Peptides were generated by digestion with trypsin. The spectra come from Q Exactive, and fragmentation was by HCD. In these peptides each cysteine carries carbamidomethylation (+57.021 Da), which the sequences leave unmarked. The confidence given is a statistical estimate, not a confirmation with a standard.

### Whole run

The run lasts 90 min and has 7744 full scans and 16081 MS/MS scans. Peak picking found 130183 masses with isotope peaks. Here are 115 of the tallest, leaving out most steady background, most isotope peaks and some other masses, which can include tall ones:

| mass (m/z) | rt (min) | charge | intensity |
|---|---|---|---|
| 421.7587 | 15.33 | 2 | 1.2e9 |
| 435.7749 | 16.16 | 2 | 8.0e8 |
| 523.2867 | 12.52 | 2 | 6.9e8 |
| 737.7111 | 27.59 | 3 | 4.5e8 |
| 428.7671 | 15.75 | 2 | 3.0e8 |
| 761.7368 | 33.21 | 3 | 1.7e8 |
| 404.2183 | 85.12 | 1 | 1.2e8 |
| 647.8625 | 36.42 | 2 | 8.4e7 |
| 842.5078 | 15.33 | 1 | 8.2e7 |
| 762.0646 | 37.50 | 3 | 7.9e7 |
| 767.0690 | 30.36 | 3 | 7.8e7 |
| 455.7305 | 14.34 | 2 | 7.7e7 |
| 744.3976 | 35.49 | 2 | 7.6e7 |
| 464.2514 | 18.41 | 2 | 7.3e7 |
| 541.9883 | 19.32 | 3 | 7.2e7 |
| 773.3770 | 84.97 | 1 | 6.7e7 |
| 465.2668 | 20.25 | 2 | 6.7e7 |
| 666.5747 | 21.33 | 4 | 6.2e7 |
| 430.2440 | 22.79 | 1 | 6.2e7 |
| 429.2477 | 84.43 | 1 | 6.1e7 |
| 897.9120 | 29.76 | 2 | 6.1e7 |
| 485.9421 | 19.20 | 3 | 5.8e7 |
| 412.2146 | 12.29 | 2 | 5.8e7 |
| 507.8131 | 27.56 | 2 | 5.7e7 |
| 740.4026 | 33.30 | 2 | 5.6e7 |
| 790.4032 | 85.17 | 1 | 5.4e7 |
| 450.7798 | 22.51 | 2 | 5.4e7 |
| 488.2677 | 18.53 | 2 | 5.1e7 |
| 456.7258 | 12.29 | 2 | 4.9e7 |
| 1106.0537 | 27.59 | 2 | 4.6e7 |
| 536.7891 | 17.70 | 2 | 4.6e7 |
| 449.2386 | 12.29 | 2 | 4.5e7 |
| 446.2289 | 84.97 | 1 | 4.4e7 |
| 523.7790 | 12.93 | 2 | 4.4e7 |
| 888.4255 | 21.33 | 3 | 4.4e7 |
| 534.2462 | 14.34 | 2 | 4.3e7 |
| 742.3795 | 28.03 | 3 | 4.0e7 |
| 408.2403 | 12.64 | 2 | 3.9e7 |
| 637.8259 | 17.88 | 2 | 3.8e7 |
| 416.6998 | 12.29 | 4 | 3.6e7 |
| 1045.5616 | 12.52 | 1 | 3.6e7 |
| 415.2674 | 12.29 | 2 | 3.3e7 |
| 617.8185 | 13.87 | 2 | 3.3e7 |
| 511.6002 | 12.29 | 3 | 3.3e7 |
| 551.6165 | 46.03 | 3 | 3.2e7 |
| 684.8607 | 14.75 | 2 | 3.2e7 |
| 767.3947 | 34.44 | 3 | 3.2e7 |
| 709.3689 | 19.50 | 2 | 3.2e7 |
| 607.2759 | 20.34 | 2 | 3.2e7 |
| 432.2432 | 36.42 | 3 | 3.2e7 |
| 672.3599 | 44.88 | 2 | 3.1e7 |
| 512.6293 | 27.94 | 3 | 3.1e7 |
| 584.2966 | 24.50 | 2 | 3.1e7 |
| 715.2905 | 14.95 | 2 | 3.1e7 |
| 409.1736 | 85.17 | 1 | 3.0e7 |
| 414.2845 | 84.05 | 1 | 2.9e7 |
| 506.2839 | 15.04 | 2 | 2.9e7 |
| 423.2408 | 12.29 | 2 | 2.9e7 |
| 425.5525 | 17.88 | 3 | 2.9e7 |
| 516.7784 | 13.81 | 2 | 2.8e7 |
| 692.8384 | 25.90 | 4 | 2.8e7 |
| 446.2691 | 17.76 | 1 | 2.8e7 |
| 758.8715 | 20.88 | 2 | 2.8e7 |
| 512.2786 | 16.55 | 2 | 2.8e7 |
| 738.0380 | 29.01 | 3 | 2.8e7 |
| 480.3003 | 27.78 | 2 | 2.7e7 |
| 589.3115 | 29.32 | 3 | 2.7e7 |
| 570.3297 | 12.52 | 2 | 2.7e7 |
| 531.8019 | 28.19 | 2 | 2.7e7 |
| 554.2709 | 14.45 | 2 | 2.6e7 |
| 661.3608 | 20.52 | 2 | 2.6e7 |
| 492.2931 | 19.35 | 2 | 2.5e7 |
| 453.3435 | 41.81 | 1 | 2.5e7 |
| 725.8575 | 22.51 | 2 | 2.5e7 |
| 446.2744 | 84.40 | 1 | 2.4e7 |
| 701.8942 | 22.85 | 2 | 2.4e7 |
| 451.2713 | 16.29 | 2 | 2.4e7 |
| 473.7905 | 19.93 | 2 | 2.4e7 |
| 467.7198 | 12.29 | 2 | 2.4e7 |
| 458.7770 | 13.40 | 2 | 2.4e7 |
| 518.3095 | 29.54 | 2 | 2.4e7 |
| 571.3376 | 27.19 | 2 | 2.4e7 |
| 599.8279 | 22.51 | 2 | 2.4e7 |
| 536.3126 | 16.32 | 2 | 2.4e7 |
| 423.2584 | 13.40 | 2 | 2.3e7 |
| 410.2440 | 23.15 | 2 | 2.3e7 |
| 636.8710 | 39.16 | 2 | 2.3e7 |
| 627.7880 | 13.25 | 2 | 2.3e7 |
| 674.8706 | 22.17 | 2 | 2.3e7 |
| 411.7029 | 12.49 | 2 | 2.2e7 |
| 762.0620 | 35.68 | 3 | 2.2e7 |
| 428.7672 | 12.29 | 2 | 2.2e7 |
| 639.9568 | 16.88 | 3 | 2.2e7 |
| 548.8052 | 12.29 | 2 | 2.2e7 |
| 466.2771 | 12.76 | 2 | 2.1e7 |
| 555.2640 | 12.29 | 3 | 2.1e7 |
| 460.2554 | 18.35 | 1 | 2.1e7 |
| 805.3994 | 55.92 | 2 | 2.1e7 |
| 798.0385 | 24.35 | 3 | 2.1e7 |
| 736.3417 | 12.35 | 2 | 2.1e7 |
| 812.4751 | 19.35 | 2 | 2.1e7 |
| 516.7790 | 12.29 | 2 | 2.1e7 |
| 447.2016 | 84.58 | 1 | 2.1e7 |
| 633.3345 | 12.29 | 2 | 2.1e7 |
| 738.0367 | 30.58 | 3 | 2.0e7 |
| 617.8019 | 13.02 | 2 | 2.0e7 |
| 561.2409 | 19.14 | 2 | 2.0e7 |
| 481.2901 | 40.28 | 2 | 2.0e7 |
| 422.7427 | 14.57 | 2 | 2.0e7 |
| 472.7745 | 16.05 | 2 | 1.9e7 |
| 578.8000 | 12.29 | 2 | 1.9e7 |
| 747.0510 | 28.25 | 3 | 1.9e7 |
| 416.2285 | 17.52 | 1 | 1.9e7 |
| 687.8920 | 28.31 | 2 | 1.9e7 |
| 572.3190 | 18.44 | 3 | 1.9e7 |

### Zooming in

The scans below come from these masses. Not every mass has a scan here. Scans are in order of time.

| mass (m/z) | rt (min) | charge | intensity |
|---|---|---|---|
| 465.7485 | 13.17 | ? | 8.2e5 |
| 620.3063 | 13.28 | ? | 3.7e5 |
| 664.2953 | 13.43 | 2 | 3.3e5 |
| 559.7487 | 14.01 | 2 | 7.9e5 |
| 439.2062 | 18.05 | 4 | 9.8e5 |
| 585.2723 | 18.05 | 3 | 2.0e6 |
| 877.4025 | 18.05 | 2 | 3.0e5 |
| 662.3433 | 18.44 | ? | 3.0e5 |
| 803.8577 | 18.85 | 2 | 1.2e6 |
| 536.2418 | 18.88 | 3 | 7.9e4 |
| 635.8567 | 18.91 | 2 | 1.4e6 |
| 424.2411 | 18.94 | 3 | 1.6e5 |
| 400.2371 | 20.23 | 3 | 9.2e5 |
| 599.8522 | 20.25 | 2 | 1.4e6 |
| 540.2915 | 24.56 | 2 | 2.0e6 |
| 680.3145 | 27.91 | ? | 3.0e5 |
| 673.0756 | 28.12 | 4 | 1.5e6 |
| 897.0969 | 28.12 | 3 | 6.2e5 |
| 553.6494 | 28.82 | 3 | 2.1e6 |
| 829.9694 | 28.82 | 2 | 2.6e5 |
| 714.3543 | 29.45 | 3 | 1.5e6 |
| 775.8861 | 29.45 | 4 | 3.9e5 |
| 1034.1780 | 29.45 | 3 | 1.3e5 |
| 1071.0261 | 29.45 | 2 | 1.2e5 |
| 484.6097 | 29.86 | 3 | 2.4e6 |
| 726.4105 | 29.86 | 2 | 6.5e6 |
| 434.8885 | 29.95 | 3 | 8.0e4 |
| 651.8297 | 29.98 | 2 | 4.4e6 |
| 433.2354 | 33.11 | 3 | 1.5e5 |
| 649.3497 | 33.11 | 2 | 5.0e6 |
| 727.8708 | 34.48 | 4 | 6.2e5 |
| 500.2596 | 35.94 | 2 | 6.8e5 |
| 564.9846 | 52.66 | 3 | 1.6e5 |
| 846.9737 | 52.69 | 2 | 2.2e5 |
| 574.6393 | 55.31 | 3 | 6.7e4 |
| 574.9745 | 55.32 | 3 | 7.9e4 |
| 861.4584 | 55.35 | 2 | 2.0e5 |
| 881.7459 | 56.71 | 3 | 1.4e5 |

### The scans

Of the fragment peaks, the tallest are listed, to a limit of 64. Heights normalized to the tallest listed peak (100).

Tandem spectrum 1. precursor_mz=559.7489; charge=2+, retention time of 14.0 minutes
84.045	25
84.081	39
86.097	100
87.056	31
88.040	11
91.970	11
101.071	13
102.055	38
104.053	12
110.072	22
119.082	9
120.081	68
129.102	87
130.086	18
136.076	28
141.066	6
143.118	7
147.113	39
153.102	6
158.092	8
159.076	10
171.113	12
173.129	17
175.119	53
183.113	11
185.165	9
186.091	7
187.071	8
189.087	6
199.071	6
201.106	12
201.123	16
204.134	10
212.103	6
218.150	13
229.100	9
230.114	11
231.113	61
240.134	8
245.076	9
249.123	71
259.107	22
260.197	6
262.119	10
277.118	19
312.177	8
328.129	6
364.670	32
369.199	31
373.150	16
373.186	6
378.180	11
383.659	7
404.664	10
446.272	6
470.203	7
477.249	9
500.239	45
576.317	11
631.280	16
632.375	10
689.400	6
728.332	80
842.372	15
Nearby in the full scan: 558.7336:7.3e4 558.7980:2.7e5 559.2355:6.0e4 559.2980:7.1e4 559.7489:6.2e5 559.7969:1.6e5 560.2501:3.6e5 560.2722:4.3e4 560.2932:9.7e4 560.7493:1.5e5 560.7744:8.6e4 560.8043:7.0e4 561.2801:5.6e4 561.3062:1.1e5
Possible identities:
#1 EFNPMMGHR: 99%
Peaks accounted for: y1 (175.12); y2 (312.18); y3 (369.20); y4 (500.24); y5 (631.28); y6 (728.33); y6++ (364.67); y7 (842.37); b2 (277.12); y1-NH3 (158.09); b2-H2O (259.11); b3-H2O (373.15); b4-H2O (470.20); a1 (102.06); a2 (249.12); internal PM-CO (201.11); internal NP (212.10); internal PM (229.10); internal FN (262.12); immonium E-H2O (84.05); immonium N (87.06); immonium M (104.05); immonium H (110.07); immonium F (120.08)

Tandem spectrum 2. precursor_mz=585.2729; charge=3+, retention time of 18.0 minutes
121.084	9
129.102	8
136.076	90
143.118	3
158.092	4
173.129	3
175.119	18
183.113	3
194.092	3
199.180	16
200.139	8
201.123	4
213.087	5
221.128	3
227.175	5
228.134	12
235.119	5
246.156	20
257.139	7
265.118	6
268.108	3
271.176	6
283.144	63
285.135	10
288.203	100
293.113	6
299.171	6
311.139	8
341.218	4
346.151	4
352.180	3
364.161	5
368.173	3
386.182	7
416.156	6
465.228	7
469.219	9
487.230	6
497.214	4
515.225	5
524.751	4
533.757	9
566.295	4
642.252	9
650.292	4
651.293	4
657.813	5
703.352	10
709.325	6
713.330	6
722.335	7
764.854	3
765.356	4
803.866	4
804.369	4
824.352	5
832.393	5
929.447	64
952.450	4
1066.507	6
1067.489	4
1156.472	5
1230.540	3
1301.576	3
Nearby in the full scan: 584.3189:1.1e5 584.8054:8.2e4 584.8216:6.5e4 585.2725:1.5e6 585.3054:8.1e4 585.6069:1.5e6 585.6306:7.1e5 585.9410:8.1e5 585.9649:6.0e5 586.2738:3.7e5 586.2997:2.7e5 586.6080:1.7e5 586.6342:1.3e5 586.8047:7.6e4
Possible identities:
#1 FYETFHPEHYDLR: 99%
Peaks accounted for: y1 (175.12); y2 (288.20); y4 (566.30); y5 (703.35); y5++ (352.18); y6 (832.39); y7 (929.45); y7++ (465.23); y8 (1066.51); y8++ (533.76); y10++ (657.81); y11++ (722.34); y12++ (803.87); b2 (311.14); y1-NH3 (158.09); y2-NH3 (271.18); y8-H2O++ (524.75); y11-H2O++ (713.33); a2 (283.14); internal HP (235.12); internal FH-CO (257.14); internal YE-CO (265.12); internal FH (285.14); internal YE (293.11); internal HPE-H2O (346.15); internal HPE (364.16); internal TFH-H2O (368.17); internal TFH (386.18); internal HYD (416.16); internal ETFH (515.23); internal PEHYD (642.25); immonium Y (136.08); y12++ isotope (804.37)

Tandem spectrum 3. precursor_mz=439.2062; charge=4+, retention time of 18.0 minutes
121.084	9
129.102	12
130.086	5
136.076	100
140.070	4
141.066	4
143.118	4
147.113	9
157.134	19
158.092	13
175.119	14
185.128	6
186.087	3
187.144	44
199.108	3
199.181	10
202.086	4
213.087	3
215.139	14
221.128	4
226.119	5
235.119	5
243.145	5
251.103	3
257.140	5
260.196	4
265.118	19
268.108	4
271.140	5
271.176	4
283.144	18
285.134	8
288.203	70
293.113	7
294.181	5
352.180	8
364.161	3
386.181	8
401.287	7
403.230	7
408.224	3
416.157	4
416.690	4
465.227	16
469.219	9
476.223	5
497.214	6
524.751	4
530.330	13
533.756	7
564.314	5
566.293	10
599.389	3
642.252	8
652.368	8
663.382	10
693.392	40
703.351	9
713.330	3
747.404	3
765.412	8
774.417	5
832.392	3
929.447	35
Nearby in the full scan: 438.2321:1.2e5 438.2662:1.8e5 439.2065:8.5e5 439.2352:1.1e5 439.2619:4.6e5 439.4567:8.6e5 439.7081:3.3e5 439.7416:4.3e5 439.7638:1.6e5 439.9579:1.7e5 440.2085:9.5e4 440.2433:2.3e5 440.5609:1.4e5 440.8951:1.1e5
The same neutral mass as scan 2, at another charge and at about the same time. Shared peaks include that scan's y2, y4, y5, y5++, y6, y7, y7++ and y8++.
Possible identities:
#1 FYETFHPEHYDLR: 99%
Peaks accounted for: y1 (175.12); y2 (288.20); y3 (403.23); y4 (566.29); y5 (703.35); y5++ (352.18); y5+++ (235.12); y6 (832.39); y7 (929.45); y7++ (465.23); y8++ (533.76); y1-NH3 (158.09); y2-NH3 (271.18); y8-H2O++ (524.75); y11-H2O++ (713.33); a2 (283.14); internal FH-CO (257.14); internal YE-CO (265.12); internal FH (285.13); internal YE (293.11); internal HPE (364.16); internal TFH (386.18); internal HYD (416.16); internal PEHYD (642.25); immonium Y (136.08)

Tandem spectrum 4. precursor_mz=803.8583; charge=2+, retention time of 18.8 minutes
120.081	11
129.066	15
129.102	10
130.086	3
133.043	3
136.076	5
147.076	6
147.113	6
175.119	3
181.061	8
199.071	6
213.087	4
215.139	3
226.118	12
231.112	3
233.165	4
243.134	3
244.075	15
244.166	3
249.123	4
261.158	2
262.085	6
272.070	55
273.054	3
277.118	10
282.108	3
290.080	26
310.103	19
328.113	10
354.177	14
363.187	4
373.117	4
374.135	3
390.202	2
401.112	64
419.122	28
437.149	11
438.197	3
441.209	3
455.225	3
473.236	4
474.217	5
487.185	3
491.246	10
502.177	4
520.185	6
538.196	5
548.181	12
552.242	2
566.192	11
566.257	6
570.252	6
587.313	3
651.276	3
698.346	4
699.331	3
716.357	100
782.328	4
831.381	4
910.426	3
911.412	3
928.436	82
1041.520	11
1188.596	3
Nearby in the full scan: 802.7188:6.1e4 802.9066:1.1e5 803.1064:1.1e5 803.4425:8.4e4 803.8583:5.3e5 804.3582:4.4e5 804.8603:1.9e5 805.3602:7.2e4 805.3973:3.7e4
Possible identities:
#1 ECEFIPDPQQSEK: 99%
Peaks accounted for: y1 (147.11); y3 (363.19); y4 (491.25); y6 (716.36); y7 (831.38); y8 (928.44); y9 (1041.52); y10 (1188.60); b2 (290.08); b3 (419.12); b4 (566.19); y1-H2O (129.10); y1-NH3 (130.09); y4-H2O (473.24); y4-NH3 (474.22); y6-H2O (698.35); y6-NH3 (699.33); y8-H2O (910.43); y8-NH3 (911.41); b2-H2O (272.07); b3-H2O (401.11); b4-H2O (548.18); a2 (262.09); a4 (538.20); internal PD (213.09); internal PQ (226.12); internal FI-CO (233.17); internal EF-CO (249.12); internal FI (261.16); internal EF (277.12); internal PQQ (354.18); internal EFI (390.20); internal CEF (437.15); internal PDPQ (438.20); internal PQQS (441.21); internal PDPQQ (566.26); internal PQQSE (570.25); immonium F (120.08); immonium C(cam) (133.04)

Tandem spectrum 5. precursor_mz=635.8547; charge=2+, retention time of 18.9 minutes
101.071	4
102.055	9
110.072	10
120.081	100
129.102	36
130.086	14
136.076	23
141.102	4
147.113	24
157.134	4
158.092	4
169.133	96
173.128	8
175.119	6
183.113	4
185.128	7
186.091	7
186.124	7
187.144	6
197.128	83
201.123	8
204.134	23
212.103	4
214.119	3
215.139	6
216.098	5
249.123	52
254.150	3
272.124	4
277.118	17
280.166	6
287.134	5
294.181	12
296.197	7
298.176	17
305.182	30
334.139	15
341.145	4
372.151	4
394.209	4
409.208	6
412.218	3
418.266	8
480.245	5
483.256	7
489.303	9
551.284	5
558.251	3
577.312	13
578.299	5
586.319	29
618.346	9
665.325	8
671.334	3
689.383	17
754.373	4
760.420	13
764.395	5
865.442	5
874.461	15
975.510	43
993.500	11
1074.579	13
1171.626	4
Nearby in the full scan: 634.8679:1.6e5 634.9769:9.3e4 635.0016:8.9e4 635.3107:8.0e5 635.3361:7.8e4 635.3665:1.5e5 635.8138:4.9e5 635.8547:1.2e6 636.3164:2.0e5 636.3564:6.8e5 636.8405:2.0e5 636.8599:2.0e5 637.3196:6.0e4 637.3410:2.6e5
Possible identities:
#1 VPVTNAAEALTGK: 99%
Peaks accounted for: y1 (147.11); y2 (204.13); y3 (305.18); y4 (418.27); y5 (489.30); y6 (618.35); y7 (689.38); y8 (760.42); y9 (874.46); y10 (975.51); y11 (1074.58); y12 (1171.63); y12++ (586.32); b2 (197.13); b3 (296.20); y1-H2O (129.10); y1-NH3 (130.09); y2-H2O (186.12); y12-H2O++ (577.31); b8-H2O (764.40); a2 (169.13); internal AL-CO (157.13); internal VT-CO (173.13); internal VT-H2O (183.11); internal AL (185.13); internal LT-CO (187.14); internal VT (201.12); internal LT (215.14); internal TN (216.10); internal AAE (272.12); internal PVT-H2O (280.17); internal TNA (287.13); internal PVT (298.18); internal PVTN (412.22); internal PVTNA (483.26); immonium E (102.06)
Looks chimeric with: FEGATVNAADFK (2+), giving b2 (277.12); y2 (294.18); b3 (334.14); y3 (409.21); y4 (480.25); y5 (551.28); y6 (665.33); y8 (865.44); y10 (993.50)

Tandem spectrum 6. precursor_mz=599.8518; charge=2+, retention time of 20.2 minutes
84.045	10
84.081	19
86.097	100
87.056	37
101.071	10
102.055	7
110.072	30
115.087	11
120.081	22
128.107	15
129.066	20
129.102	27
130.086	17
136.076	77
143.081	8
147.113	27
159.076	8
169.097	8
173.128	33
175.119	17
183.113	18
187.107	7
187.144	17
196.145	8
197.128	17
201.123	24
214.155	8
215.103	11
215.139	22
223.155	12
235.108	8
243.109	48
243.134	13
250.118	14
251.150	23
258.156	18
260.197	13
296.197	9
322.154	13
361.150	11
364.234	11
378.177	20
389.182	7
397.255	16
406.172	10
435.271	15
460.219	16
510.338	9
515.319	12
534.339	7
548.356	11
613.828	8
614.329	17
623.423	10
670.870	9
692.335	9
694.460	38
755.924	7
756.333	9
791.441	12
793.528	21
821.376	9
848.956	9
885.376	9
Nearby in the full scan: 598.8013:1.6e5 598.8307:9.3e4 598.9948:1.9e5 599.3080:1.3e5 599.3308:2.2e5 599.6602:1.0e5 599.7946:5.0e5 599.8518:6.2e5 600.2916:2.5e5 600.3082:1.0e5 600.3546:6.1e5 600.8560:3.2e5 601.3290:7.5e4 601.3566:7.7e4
Possible identities:
#1 AGNYVAILHIK: 99%
Peaks accounted for: y1 (147.11); y2 (260.20); y3 (397.26); y4 (510.34); y5 (623.42); y6 (694.46); y7 (793.53); b2 (129.07); b3 (243.11); b4 (406.17); y1-H2O (129.10); y1-NH3 (130.09); a2 (101.07); a4 (378.18); internal ILH (364.23); internal AILH (435.27); immonium K-NH3 (84.08); immonium L/I (86.10); immonium N (87.06); immonium H (110.07); immonium Y (136.08)

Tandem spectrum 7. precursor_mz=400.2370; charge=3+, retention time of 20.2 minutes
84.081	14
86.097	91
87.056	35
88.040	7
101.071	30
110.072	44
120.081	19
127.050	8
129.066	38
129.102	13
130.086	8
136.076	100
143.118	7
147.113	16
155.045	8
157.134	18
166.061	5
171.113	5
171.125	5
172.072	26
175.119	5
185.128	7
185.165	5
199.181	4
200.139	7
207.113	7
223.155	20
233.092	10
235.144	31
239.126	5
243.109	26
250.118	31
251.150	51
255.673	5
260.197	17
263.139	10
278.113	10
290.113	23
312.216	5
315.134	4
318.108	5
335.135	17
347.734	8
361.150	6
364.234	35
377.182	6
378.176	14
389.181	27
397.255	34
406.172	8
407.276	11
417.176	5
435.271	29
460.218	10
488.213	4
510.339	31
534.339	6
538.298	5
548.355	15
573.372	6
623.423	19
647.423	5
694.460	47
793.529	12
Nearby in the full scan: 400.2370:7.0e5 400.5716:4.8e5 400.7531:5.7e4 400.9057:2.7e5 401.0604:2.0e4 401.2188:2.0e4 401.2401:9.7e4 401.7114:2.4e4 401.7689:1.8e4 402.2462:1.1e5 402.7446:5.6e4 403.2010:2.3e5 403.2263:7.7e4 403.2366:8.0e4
The same neutral mass as scan 6, at another charge and at about the same time. The peaks in common include scan 6's b4, y1, y2, y3, y4, y5, y6 and y7.
Possible identities:
#1 AGNYVAILHIK: 99%
Peaks accounted for: y1 (147.11); y2 (260.20); y3 (397.26); y4 (510.34); y4++ (255.67); y5 (623.42); y5++ (312.22); y6 (694.46); y6++ (347.73); y7 (793.53); b2 (129.07); b3 (243.11); b4 (406.17); y1-H2O (129.10); y1-NH3 (130.09); b5-NH3 (488.21); a2 (101.07); a4 (378.18); internal VA-CO (143.12); internal AI-CO (157.13); internal VA (171.11); internal GN (172.07); internal AI (185.13); internal LH-CO (223.16); internal YV-CO (235.14); internal NY-CO (250.12); internal LH (251.15); internal YV (263.14); internal NY (278.11); internal GNY (335.14); internal ILH (364.23); internal NYV (377.18); internal AILH (435.27); immonium K-NH3 (84.08); immonium L/I (86.10); immonium N (87.06); immonium H (110.07); immonium Y (136.08)

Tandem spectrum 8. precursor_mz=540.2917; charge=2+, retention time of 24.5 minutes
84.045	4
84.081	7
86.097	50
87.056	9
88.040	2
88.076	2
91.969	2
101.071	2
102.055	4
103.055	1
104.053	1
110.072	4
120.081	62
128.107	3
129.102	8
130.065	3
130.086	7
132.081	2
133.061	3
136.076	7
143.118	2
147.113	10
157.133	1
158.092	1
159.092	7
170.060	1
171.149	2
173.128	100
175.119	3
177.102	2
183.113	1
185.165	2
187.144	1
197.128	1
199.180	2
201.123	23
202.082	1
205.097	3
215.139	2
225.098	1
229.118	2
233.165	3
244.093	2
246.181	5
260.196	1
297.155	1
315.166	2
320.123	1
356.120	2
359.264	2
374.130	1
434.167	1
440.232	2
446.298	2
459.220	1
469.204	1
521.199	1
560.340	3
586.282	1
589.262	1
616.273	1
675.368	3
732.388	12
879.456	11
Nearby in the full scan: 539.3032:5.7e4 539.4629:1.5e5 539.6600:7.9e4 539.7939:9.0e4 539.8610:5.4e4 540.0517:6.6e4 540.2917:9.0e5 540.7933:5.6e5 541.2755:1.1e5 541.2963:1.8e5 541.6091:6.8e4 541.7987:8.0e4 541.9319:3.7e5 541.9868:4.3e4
Possible identities:
#1 SLFGDNSLVK: 99%
Peaks accounted for: y1 (147.11); y2 (246.18); y3 (359.26); y4 (446.30); y5 (560.34); y6 (675.37); y7 (732.39); y8 (879.46); y8++ (440.23); b2 (201.12); y1-H2O (129.10); y1-NH3 (130.09); b2-H2O (183.11); b6-H2O (616.27); a2 (173.13); internal FG-CO (177.10); internal NS (202.08); internal FG (205.10); internal NSL-H2O (297.16); internal NSL (315.17); internal FGD (320.12); internal GDNS (374.13); internal FGDN (434.17); immonium K-NH3 (84.08); immonium L/I (86.10); immonium N (87.06); immonium D (88.04); immonium F (120.08)

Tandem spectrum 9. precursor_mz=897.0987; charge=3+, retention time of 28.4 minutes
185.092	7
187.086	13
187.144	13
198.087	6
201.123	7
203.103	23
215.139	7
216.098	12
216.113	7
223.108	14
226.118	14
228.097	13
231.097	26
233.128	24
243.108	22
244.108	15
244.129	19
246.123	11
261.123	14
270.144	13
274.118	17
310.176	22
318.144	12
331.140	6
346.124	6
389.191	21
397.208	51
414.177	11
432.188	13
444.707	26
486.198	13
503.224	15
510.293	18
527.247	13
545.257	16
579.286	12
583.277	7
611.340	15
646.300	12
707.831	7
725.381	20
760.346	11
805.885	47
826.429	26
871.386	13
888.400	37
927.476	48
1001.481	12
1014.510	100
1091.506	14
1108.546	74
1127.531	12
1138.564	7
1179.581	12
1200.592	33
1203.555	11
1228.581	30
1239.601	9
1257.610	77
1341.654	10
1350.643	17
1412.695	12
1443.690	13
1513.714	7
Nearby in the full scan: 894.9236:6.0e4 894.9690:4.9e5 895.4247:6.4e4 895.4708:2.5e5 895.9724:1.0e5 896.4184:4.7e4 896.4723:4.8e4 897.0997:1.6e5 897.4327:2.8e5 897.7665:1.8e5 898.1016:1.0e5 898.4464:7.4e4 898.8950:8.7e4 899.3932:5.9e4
Possible identities:
#1 TEDKATNQIGTSWGWSTTNTLSYK: 99%
Peaks accounted for: y2 (310.18); y3 (397.21); y4 (510.29); y5 (611.34); y6 (725.38); y7 (826.43); y8 (927.48); y9 (1014.51); y10 (1200.59); y11 (1257.61); y12 (1443.69); b2 (231.10); b3 (346.12); b5 (545.26); b6 (646.30); b7 (760.35); b8 (888.40); b8++ (444.71); b9 (1001.48); y11-H2O (1239.60); b5-H2O (527.25); b8-NH3 (871.39); b12-H2O (1228.58); b13-H2O++ (707.83); a2 (203.10); internal TL-CO (187.14); internal TN-H2O (198.09); internal LS (201.12); internal TL (215.14); internal TN (216.10); internal WG-CO (216.11); internal NQ (243.11); internal WG (244.11); internal DK (244.13); internal SW-CO (246.12); internal SW (274.12); internal SWG (331.14); internal GTSW (432.19)

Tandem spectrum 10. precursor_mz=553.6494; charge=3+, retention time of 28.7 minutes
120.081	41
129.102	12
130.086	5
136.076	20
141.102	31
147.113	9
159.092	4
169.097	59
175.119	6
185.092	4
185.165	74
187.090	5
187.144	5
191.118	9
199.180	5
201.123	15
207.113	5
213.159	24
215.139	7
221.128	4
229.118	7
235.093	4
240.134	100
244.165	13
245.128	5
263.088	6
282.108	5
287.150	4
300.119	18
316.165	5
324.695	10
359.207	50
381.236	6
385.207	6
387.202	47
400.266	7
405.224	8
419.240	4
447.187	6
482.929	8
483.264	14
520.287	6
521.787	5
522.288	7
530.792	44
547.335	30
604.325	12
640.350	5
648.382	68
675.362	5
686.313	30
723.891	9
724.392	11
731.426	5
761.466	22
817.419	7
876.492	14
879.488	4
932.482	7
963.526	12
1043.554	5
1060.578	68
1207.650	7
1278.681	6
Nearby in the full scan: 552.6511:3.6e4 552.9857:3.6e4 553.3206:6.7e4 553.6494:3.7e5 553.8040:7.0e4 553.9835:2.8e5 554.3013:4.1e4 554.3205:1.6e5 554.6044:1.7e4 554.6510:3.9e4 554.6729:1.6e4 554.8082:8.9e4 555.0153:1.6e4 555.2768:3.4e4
Possible identities:
#1 VLPAAFPSDITFRPK: 99%
Peaks accounted for: y1 (147.11); y2 (244.17); y3 (400.27); y4 (547.34); y5 (648.38); y5++ (324.70); y6 (761.47); y6++ (381.24); y7 (876.49); y8 (963.53); y9 (1060.58); y9++ (530.79); y10 (1207.65); y10++ (604.33); y11 (1278.68); y12++ (675.36); y13++ (723.89); y13+++ (482.93); b2 (213.16); y1-H2O (129.10); y1-NH3 (130.09); y9-NH3 (1043.55); y9-H2O++ (521.79); a2 (185.17); internal PA-CO (141.10); internal PA (169.10); internal PS (185.09); internal IT-CO (187.14); internal DI-CO (201.12); internal IT (215.14); internal DI (229.12); internal PAA (240.13); internal FP (245.13); internal PSD-H2O (282.11); internal PSD (300.12); internal AFP (316.17); internal PAAF (387.20); internal TFR (405.22); internal FPSD (447.19); immonium F (120.08); y13+++ isotope (483.26); y13++ isotope (724.39)

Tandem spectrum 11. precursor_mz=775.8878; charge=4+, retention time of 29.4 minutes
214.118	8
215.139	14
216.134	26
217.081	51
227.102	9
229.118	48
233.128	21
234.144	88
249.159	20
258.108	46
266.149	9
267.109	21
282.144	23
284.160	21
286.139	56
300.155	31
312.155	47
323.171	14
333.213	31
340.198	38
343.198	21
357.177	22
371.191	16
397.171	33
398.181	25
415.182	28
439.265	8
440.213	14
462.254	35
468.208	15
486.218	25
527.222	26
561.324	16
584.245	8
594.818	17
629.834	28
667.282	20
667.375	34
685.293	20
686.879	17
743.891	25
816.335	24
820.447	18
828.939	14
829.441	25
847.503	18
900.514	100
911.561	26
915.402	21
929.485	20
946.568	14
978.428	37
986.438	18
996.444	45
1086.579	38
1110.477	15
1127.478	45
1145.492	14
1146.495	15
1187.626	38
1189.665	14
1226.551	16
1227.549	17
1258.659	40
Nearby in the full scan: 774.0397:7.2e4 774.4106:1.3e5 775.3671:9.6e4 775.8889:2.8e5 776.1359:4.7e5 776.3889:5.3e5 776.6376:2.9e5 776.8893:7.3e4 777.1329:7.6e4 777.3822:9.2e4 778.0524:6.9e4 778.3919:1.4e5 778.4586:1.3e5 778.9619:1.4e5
Possible identities:
#1 ESIPYHEGTMVAEGIDIATGEPNKVEVSK: 90%
Peaks accounted for: y2 (234.14); y3 (333.21); y4 (462.25); y5 (561.32); y8 (900.51); y10 (1086.58); y11 (1187.63); y12 (1258.66); y12++ (629.83); y14++ (743.89); y16++ (828.94); b2 (217.08); b10 (1145.49); y2-H2O (216.13); b3-H2O (312.16); b9-H2O (996.44); b10-H2O (1127.48); b11-H2O (1226.55); internal EP (227.10); internal ID (229.12); internal AEG (258.11); internal HE (267.11); internal VAE-H2O (282.14); internal GID (286.14); internal VAE (300.16); internal PNK (340.20); internal IATG (343.20); internal VAEG (357.18); internal AEGI (371.19); internal PYH (398.18); internal EGID (415.18); internal PNKV (439.27); internal PYHE (527.22); internal PYHEG (584.25); internal PNKVEV (667.38); internal PYHEGT (685.29); y16++ isotope (829.44); b10 isotope (1146.50); b11-H2O isotope (1227.55)

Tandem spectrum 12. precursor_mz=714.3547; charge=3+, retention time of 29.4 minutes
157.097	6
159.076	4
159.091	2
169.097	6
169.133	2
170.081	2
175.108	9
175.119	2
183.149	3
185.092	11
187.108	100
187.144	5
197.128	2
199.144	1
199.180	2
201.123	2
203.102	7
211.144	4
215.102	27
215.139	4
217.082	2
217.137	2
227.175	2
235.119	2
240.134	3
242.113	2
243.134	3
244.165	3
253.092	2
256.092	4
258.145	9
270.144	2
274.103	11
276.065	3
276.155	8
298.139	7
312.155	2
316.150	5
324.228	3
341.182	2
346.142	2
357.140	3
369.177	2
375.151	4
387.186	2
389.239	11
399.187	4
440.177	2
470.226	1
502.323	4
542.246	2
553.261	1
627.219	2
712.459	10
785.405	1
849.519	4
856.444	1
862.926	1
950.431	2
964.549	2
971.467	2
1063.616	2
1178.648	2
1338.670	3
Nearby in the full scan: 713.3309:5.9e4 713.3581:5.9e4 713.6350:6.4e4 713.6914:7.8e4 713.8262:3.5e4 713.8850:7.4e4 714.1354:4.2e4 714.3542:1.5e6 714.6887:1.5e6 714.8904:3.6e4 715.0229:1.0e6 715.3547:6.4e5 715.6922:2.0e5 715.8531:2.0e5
Possible identities:
#1 DVTTGDTLCDVDHPIILEK: 99%
Peaks accounted for: y2 (276.16); y3 (389.24); y4 (502.32); y6 (712.46); y7 (849.52); y8 (964.55); y9 (1063.62); y10 (1178.65); y11 (1338.67); y15++ (862.93); b2 (215.10); b3 (316.15); y2-H2O (258.15); b3-H2O (298.14); b4-H2O (399.19); a2 (187.11); internal TG (159.08); internal TT-CO (175.11); internal PI-CO (183.15); internal TT-H2O (185.09); internal TL-CO (187.14); internal TL-H2O (197.13); internal II-CO (199.18); internal VT (201.12); internal TT (203.10); internal PI (211.14); internal TL (215.14); internal DT (217.08); internal II (227.18); internal HP (235.12); internal LE (243.13); internal DH (253.09); internal TGD-H2O (256.09); internal TGD (274.10); internal CD (276.07); internal PII (324.23); internal TTGD (375.15); internal GDTL (387.19)

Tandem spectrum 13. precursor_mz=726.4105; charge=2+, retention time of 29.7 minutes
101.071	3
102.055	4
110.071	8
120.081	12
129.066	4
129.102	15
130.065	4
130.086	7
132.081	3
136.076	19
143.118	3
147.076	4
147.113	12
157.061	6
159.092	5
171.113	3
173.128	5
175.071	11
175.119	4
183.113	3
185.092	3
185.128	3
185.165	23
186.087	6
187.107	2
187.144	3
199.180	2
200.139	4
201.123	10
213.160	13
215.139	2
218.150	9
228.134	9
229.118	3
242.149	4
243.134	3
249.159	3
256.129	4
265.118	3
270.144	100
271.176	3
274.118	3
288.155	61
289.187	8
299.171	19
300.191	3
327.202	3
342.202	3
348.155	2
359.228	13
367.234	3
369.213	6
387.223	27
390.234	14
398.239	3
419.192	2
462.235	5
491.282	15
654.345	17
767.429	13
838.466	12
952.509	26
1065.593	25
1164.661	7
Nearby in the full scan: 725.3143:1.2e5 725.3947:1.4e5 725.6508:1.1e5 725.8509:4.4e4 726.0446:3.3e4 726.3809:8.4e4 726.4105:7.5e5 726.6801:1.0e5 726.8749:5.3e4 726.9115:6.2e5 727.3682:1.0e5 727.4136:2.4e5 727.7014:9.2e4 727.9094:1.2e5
Possible identities:
#1 SSLVINALYTTAAK: 99%
Peaks accounted for: y1 (147.11); y2 (218.15); y3 (289.19); y4 (390.23); y5 (491.28); y6 (654.35); y7 (767.43); y8 (838.47); y9 (952.51); y10 (1065.59); y11 (1164.66); b2 (175.07); b3 (288.16); b4 (387.22); y1-H2O (129.10); y1-NH3 (130.09); y2-H2O (200.14); y2-NH3 (201.12); y3-H2O (271.18); b2-H2O (157.06); b3-H2O (270.14); b4-H2O (369.21); a2 (147.08); a4 (359.23); internal AL (185.13); internal LV-CO (185.17); internal NA (186.09); internal LV (213.16); internal IN (228.13); internal YT (265.12); internal INA (299.17); internal SLV (300.19); internal VIN (327.20); internal VINA (398.24); internal NALY (462.24); immonium Y (136.08)

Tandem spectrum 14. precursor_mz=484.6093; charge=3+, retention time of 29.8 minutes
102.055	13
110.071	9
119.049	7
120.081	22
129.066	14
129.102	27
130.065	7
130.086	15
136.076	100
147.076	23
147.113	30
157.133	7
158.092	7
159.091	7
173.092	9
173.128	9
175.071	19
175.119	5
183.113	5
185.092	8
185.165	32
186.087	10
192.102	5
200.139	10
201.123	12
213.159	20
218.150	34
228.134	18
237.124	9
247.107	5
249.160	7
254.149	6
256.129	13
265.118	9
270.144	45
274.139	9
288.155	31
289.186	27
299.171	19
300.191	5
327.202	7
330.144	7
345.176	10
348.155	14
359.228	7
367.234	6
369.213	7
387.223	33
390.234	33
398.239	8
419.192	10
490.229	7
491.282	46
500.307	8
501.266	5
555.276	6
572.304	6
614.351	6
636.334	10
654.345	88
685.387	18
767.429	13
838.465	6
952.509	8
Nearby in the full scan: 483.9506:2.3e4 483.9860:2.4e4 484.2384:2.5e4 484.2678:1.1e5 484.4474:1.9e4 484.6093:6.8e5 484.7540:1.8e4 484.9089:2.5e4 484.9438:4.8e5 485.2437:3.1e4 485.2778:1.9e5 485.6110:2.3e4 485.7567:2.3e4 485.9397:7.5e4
The same neutral mass as scan 13, in a different charge state and at about the same time. Shared peaks include scan 13's y2, y3, y4, y5, y6, y7, y8 and y9.
Possible identities:
#1 SSLVINALYTTAAK: 99%
Peaks accounted for: y1 (147.11); y2 (218.15); y3 (289.19); y4 (390.23); y5 (491.28); y6 (654.35); y7 (767.43); y8 (838.47); y9 (952.51); b2 (175.07); b3 (288.16); b4 (387.22); b5 (500.31); b6 (614.35); b7 (685.39); y1-H2O (129.10); y1-NH3 (130.09); y2-H2O (200.14); y2-NH3 (201.12); y6-H2O (636.33); b3-H2O (270.14); b4-H2O (369.21); a2 (147.08); a4 (359.23); internal NA-CO (158.09); internal TA (173.09); internal LV-CO (185.17); internal NA (186.09); internal LV (213.16); internal IN (228.13); internal YT-CO (237.12); internal YT-H2O (247.11); internal TTA-H2O (256.13); internal YT (265.12); internal TTA (274.14); internal INA (299.17); internal SLV (300.19); internal VIN (327.20); internal TTAA (345.18); internal VINA (398.24); immonium Y (136.08)

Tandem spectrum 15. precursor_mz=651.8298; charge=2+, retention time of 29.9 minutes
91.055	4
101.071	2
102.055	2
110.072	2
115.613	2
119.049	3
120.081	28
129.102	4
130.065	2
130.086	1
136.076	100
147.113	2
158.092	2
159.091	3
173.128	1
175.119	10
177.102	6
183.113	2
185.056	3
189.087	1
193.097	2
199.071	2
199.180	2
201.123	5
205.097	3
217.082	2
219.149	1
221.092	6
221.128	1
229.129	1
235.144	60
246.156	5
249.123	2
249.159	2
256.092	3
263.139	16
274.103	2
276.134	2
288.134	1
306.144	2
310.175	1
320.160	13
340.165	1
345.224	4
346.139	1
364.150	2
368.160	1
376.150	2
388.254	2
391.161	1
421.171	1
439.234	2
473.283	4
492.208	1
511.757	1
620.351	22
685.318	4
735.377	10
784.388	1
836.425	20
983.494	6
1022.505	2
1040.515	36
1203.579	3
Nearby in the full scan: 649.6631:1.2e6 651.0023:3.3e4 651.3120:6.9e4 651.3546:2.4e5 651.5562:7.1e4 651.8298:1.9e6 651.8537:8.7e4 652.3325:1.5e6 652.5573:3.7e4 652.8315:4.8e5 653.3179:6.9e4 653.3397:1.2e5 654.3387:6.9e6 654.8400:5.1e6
Possible identities:
#1 VYGFTDFQVAR: 99%
Peaks accounted for: y1 (175.12); y2 (246.16); y3 (345.22); y4 (473.28); y5 (620.35); y6 (735.38); y7 (836.43); y8 (983.49); y9 (1040.52); y10 (1203.58); b2 (263.14); b3 (320.16); y1-NH3 (158.09); y2-NH3 (229.13); y9-H2O (1022.51); y9-H2O++ (511.76); a2 (235.14); internal GF-CO (177.10); internal TD-CO (189.09); internal YG-CO (193.10); internal TD-H2O (199.07); internal GF (205.10); internal TD (217.08); internal YG (221.09); internal FT-CO (221.13); internal FT (249.12); internal FQ (276.13); internal GFT-H2O (288.13); internal GFT (306.14); internal FTD-H2O (346.14); internal FTD (364.15); internal YGF (368.16); internal DFQ (391.16); internal GFTD (421.17); internal TDFQ (492.21); immonium Q (101.07); immonium F (120.08); immonium Y (136.08)

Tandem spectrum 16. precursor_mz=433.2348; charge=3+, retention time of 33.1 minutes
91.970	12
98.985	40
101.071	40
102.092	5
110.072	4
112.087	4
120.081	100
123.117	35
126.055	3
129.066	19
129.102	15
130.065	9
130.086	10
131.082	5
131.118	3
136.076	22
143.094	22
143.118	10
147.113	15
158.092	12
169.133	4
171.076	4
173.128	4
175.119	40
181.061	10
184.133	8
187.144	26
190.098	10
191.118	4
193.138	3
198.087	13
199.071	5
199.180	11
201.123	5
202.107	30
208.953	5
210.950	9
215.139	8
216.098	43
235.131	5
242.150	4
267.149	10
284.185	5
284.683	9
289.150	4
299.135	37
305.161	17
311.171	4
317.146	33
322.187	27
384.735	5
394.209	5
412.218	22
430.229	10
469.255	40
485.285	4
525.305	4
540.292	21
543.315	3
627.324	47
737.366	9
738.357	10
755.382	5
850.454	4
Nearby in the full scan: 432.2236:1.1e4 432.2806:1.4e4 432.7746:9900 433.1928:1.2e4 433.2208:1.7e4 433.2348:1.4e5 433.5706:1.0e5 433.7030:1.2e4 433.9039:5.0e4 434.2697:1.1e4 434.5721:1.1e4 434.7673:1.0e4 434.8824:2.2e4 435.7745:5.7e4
Possible identities:
#1 TNTILQSAFFR: 99%
Peaks accounted for: y1 (175.12); y2 (322.19); y3 (469.26); y3++ (235.13); y4 (540.29); y5 (627.32); y6 (755.38); b2 (216.10); b3 (317.15); b4 (430.23); b5 (543.32); y1-NH3 (158.09); y2-NH3 (305.16); y6-H2O (737.37); y6-NH3 (738.36); y7-H2O (850.45); b2-H2O (198.09); b2-NH3 (199.07); b3-H2O (299.14); b4-H2O (412.22); b5-H2O (525.31); a3 (289.15); internal TI-CO (187.14); internal TI (215.14); internal LQ (242.15); immonium Q (101.07); immonium R-NH3 (112.09); immonium F (120.08)

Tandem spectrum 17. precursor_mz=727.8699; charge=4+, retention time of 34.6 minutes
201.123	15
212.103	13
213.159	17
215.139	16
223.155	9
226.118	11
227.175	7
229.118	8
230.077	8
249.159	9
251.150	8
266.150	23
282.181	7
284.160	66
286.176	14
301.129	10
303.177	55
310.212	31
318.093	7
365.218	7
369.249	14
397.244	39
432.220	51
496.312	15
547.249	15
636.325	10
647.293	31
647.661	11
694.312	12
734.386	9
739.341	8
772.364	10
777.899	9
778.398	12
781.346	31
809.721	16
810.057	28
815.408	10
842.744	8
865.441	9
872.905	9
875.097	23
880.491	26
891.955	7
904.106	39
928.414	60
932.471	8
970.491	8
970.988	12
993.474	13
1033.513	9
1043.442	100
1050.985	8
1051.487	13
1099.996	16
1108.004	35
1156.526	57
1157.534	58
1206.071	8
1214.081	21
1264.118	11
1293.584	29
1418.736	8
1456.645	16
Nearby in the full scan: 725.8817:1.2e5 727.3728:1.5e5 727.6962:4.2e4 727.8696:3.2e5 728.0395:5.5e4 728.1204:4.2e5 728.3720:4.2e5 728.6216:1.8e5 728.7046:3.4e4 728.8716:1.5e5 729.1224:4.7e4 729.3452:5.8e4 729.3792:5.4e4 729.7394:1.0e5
Possible identities:
#1 VVSPVLVNDKNSSLYHIDFSFDEQR: 99%
Peaks accounted for: y2 (303.18); y3 (432.22); y4 (547.25); y5 (694.31); y6 (781.35); y7 (928.41); y8 (1043.44); y9 (1156.53); y10 (1293.58); y10++ (647.29); y11 (1456.65); y16++ (993.47); y17++ (1050.99); y18++ (1108.00); y19++ (1157.53); y20++ (1214.08); y20+++ (809.72); y21+++ (842.74); y22+++ (875.10); y23+++ (904.11); b3 (286.18); b4-H2O (365.22); internal SL (201.12); internal VL (213.16); internal HI-CO (223.16); internal ID (229.12); internal ND (230.08); internal HI (251.15); internal VSP-H2O (266.15); internal VSP (284.16); internal YH (301.13); internal PVL (310.21); internal SPVL (397.24); y20+++ isotope (810.06); y17++ isotope (1051.49)

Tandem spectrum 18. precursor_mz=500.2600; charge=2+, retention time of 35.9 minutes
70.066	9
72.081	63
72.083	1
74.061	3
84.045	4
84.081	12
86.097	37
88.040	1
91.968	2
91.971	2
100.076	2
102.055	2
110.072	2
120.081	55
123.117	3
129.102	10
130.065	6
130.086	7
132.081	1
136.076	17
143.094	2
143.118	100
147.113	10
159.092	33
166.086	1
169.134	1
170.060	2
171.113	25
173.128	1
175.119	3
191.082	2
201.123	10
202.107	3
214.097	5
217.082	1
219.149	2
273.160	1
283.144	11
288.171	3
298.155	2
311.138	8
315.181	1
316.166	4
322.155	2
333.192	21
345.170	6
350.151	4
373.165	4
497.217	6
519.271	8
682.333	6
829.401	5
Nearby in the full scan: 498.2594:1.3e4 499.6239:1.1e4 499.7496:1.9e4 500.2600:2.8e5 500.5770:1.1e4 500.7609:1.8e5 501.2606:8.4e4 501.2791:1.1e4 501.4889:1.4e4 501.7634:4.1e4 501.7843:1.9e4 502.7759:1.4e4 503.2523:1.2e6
Possible identities:
#1 AVFYWWK: 99%
Peaks accounted for: y1 (147.11); y2 (333.19); y3 (519.27); y4 (682.33); y5 (829.40); b2 (171.11); y1-H2O (129.10); y1-NH3 (130.09); y2-H2O (315.18); y2-NH3 (316.17); a2 (143.12); internal FY-CO (283.14); internal FY (311.14); internal YW-CO (322.16); internal WW-CO (345.17); internal YW (350.15); internal WW (373.17); internal FYW (497.22); immonium V (72.08); immonium K-NH3 (84.08); immonium F (120.08); immonium Y (136.08); immonium W (159.09)

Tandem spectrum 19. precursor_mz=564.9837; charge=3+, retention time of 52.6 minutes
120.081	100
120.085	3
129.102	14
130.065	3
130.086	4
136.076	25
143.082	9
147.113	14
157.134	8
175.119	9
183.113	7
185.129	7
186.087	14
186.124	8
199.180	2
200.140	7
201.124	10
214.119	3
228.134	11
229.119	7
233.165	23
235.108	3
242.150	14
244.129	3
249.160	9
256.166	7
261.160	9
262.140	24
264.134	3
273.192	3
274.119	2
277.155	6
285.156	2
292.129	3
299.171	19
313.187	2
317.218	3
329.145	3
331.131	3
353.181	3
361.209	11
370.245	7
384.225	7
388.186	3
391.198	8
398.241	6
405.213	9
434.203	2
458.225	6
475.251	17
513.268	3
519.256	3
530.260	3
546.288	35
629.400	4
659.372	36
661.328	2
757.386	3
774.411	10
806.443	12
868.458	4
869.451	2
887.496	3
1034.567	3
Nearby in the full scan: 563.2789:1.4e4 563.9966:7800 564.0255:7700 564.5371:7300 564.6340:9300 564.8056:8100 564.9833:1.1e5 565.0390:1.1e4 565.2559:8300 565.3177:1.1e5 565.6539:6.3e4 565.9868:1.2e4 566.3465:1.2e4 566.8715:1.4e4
Possible identities:
#1 AAIQYINLFLANVDK: 99%
Peaks accounted for: y1 (147.11); y2 (262.14); y3 (361.21); y4 (475.25); y5 (546.29); y6 (659.37); y7 (806.44); b2 (143.08); b3 (256.17); b4 (384.23); b7 (774.41); b8 (887.50); b9 (1034.57); y1-H2O (129.10); y1-NH3 (130.09); y2-H2O (244.13); y4-NH3 (458.23); b5-NH3 (530.26); b7-NH3 (757.39); internal AI-CO (157.13); internal AI (185.13); internal AN (186.09); internal NV-CO (186.12); internal IN-CO (200.14); internal NV (214.12); internal IN (228.13); internal LF-CO (233.17); internal IQ (242.15); internal YI-CO (249.16); internal LF (261.16); internal QY-CO (264.13); internal YI (277.16); internal ANV (285.16); internal QY (292.13); internal LAN (299.17); internal AIQ (313.19); internal NVD (329.15); internal YIN (391.20); internal LANV (398.24); internal IQY (405.21); internal QYIN (519.26); immonium F (120.08); immonium Y (136.08)

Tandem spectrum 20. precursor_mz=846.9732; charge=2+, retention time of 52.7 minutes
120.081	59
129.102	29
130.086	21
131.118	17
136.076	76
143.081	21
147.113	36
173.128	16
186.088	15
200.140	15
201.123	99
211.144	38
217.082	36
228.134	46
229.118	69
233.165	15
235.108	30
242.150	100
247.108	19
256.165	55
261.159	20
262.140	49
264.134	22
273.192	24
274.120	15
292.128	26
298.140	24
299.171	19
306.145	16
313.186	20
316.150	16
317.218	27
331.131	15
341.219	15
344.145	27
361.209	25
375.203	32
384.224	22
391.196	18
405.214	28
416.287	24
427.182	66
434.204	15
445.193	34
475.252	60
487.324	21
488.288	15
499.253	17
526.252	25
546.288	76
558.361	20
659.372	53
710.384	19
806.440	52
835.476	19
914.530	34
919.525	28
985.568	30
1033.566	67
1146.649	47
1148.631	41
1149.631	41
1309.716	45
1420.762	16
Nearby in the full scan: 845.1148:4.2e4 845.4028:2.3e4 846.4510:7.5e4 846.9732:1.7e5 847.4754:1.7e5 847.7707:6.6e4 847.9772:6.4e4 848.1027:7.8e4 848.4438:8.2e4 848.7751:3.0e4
The same neutral mass as scan 19, at another charge and at about the same time. The peaks in common include that scan's b4, y1, y2, y3, y4, y5, y6 and y7.
Possible identities:
#1 AAIQYINLFLANVDK: 99%
Peaks accounted for: y1 (147.11); y2 (262.14); y3 (361.21); y4 (475.25); y5 (546.29); y6 (659.37); y7 (806.44); y8 (919.53); y9 (1033.57); y10 (1146.65); y11 (1309.72); b2 (143.08); b3 (256.17); b4 (384.22); y1-H2O (129.10); y1-NH3 (130.09); y12-H2O++ (710.38); internal LAN (299.17); internal AIQ (313.19); internal INL (341.22); internal NLF (375.20); internal YIN (391.20); internal IQY (405.21); internal INLF (488.29); immonium F (120.08); immonium Y (136.08)

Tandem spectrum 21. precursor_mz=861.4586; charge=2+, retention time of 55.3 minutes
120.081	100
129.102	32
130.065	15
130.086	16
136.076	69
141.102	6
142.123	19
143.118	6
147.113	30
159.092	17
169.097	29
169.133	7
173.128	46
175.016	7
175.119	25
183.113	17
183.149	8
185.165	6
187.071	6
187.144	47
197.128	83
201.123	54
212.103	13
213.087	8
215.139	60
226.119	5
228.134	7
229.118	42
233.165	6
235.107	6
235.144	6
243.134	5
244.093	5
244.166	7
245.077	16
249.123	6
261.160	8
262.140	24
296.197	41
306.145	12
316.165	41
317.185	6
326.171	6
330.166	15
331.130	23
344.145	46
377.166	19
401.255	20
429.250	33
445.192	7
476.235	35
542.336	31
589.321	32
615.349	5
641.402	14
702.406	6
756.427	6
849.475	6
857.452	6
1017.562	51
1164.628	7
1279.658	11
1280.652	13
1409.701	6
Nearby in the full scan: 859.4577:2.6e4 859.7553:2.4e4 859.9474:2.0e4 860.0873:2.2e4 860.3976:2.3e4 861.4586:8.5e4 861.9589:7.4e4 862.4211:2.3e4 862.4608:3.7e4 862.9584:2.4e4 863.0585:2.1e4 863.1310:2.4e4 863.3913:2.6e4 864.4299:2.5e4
Possible identities:
#1 ITVEDFPAFILVDDK: 99%
Peaks accounted for: y1 (147.11); y2 (262.14); y3 (377.17); y4 (476.24); y5 (589.32); y6 (702.41); y7 (849.48); y9 (1017.56); y10 (1164.63); y11 (1279.66); b2 (215.14); y1-H2O (129.10); y1-NH3 (130.09); b2-H2O (197.13); b3-H2O (296.20); a2 (187.14); internal PA-CO (141.10); internal PA (169.10); internal TV-CO (173.13); internal TV-H2O (183.11); internal TV (201.12); internal VE (229.12); internal FI-CO (233.17); internal ED (245.08); internal FI (261.16); internal FPA (316.17); internal TVE (330.17); internal VED (344.15); internal PAFI (429.25); internal TVED (445.19); internal PAFIL (542.34); internal PAFILV (641.40); immonium F (120.08); y11 isotope (1280.65)

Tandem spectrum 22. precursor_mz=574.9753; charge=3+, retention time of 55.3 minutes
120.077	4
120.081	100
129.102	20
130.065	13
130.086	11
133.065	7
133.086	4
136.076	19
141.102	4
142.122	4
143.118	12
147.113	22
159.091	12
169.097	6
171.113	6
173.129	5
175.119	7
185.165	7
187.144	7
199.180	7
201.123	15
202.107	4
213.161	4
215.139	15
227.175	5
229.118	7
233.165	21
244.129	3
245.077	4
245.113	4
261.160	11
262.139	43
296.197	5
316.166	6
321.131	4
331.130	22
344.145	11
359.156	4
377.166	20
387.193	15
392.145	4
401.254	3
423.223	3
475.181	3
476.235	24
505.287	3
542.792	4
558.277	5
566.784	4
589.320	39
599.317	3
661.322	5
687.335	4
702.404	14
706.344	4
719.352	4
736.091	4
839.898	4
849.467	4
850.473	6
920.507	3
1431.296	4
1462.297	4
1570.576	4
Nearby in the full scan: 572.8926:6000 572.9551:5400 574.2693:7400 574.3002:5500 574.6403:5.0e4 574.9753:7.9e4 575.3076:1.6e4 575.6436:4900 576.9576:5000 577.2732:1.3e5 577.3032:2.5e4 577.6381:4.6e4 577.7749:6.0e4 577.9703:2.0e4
Possible identities:
#1 ITVEDFPAFILVDDK selected as M+1: 99%
Peaks accounted for: y1 (147.11); y2 (262.14); y3 (377.17); y4 (476.24); y5 (589.32); y6 (702.40); y7 (849.47); y8 (920.51); b2 (215.14); b5 (558.28); y1-H2O (129.10); y1-NH3 (130.09); y2-H2O (244.13); y2-NH3 (245.11); y3-H2O (359.16); b3-H2O (296.20); b6-H2O (687.34); a2 (187.14); internal PA-CO (141.10); internal PA (169.10); internal TV-CO (173.13); internal LV-CO (185.17); internal IL-CO (199.18); internal TV (201.12); internal LV (213.16); internal IL (227.18); internal VE (229.12); internal FI-CO (233.17); internal ED (245.08); internal FI (261.16); internal FPA (316.17); internal VED (344.15); internal EDF (392.15); immonium F (120.08); y7 isotope (850.47)

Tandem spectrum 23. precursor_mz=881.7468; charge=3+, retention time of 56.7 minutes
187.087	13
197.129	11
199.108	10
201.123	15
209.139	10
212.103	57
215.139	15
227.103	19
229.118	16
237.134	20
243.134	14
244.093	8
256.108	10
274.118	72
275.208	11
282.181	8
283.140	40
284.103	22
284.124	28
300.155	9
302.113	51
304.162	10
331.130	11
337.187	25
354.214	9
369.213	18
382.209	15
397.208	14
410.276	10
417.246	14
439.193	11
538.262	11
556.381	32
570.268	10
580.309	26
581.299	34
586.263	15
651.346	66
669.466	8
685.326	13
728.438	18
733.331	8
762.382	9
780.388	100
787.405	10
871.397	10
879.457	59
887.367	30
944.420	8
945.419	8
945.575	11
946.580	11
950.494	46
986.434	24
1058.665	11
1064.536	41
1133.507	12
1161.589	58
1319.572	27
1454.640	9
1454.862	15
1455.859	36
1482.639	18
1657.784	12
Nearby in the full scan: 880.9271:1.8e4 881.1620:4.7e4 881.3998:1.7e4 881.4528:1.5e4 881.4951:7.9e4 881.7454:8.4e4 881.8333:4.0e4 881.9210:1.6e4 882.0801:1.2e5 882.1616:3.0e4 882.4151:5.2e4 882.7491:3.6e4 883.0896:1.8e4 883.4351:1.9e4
Possible identities:
#1 DWFSDVHVFGEYPNAVEAYIER: 99%
Peaks accounted for: y2 (304.16); y3 (417.25); y4 (580.31); y5 (651.35); y6 (780.39); y7 (879.46); y8 (950.49); y9 (1064.54); y10 (1161.59); y10++ (581.30); y14 (1657.78); b2 (302.11); b7 (887.37); b8 (986.43); b9 (1133.51); b11 (1319.57); b12 (1482.64); y6-H2O (762.38); b2-H2O (284.10); a2 (274.12); a12 (1454.64); internal VE-CO (201.12); internal VH-CO (209.14); internal PN (212.10); internal IE-CO (215.14); internal VE (229.12); internal VH (237.13); internal IE (243.13); internal PNA (283.14); internal AVE (300.16); internal PNAV (382.21); internal SDVH (439.19)
Looks chimeric with: AAEGNNFGTVLIPEGLIEFIPAIKK (3+), giving y2 (275.21); y5 (556.38); y6 (669.47); y8 (945.58); y9 (1058.67); y13 (1454.86)

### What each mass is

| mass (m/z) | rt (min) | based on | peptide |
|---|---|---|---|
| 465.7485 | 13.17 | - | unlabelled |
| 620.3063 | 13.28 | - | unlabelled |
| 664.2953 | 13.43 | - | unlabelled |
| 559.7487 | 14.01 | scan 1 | EFNPMMGHR |
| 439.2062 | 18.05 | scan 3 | FYETFHPEHYDLR |
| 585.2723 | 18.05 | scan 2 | FYETFHPEHYDLR |
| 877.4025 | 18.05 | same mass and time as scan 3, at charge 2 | FYETFHPEHYDLR |
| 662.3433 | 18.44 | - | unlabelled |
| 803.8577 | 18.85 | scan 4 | ECEFIPDPQQSEK |
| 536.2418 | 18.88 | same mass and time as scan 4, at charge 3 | ECEFIPDPQQSEK |
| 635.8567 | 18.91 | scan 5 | VPVTNAAEALTGK |
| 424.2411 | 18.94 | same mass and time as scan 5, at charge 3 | VPVTNAAEALTGK |
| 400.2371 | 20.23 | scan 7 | AGNYVAILHIK |
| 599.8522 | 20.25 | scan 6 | AGNYVAILHIK |
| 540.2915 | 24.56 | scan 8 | SLFGDNSLVK |
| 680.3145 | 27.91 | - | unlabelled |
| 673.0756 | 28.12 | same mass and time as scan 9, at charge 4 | TEDKATNQIGTSWGWSTTNTLSYK |
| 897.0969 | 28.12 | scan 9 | TEDKATNQIGTSWGWSTTNTLSYK |
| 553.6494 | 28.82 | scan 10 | VLPAAFPSDITFRPK |
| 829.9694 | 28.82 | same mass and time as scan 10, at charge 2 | VLPAAFPSDITFRPK |
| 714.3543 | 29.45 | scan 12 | DVTTGDTLCDVDHPIILEK |
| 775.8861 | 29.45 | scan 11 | ESIPYHEGTMVAEGIDIATGEPNKVEVSK |
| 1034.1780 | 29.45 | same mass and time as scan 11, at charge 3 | ESIPYHEGTMVAEGIDIATGEPNKVEVSK |
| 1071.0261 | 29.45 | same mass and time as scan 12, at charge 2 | DVTTGDTLCDVDHPIILEK |
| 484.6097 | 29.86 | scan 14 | SSLVINALYTTAAK |
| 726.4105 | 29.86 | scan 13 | SSLVINALYTTAAK |
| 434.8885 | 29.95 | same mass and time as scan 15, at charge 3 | VYGFTDFQVAR |
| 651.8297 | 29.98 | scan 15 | VYGFTDFQVAR |
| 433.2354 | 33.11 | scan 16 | TNTILQSAFFR |
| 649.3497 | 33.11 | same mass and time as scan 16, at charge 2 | TNTILQSAFFR |
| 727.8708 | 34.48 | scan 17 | VVSPVLVNDKNSSLYHIDFSFDEQR |
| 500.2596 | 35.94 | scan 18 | AVFYWWK |
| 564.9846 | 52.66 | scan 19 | AAIQYINLFLANVDK |
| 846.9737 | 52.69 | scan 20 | AAIQYINLFLANVDK |
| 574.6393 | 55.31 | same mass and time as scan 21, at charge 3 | ITVEDFPAFILVDDK |
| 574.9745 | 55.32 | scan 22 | ITVEDFPAFILVDDK selected as M+1 |
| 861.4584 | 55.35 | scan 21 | ITVEDFPAFILVDDK |
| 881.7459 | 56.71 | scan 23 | DWFSDVHVFGEYPNAVEAYIER |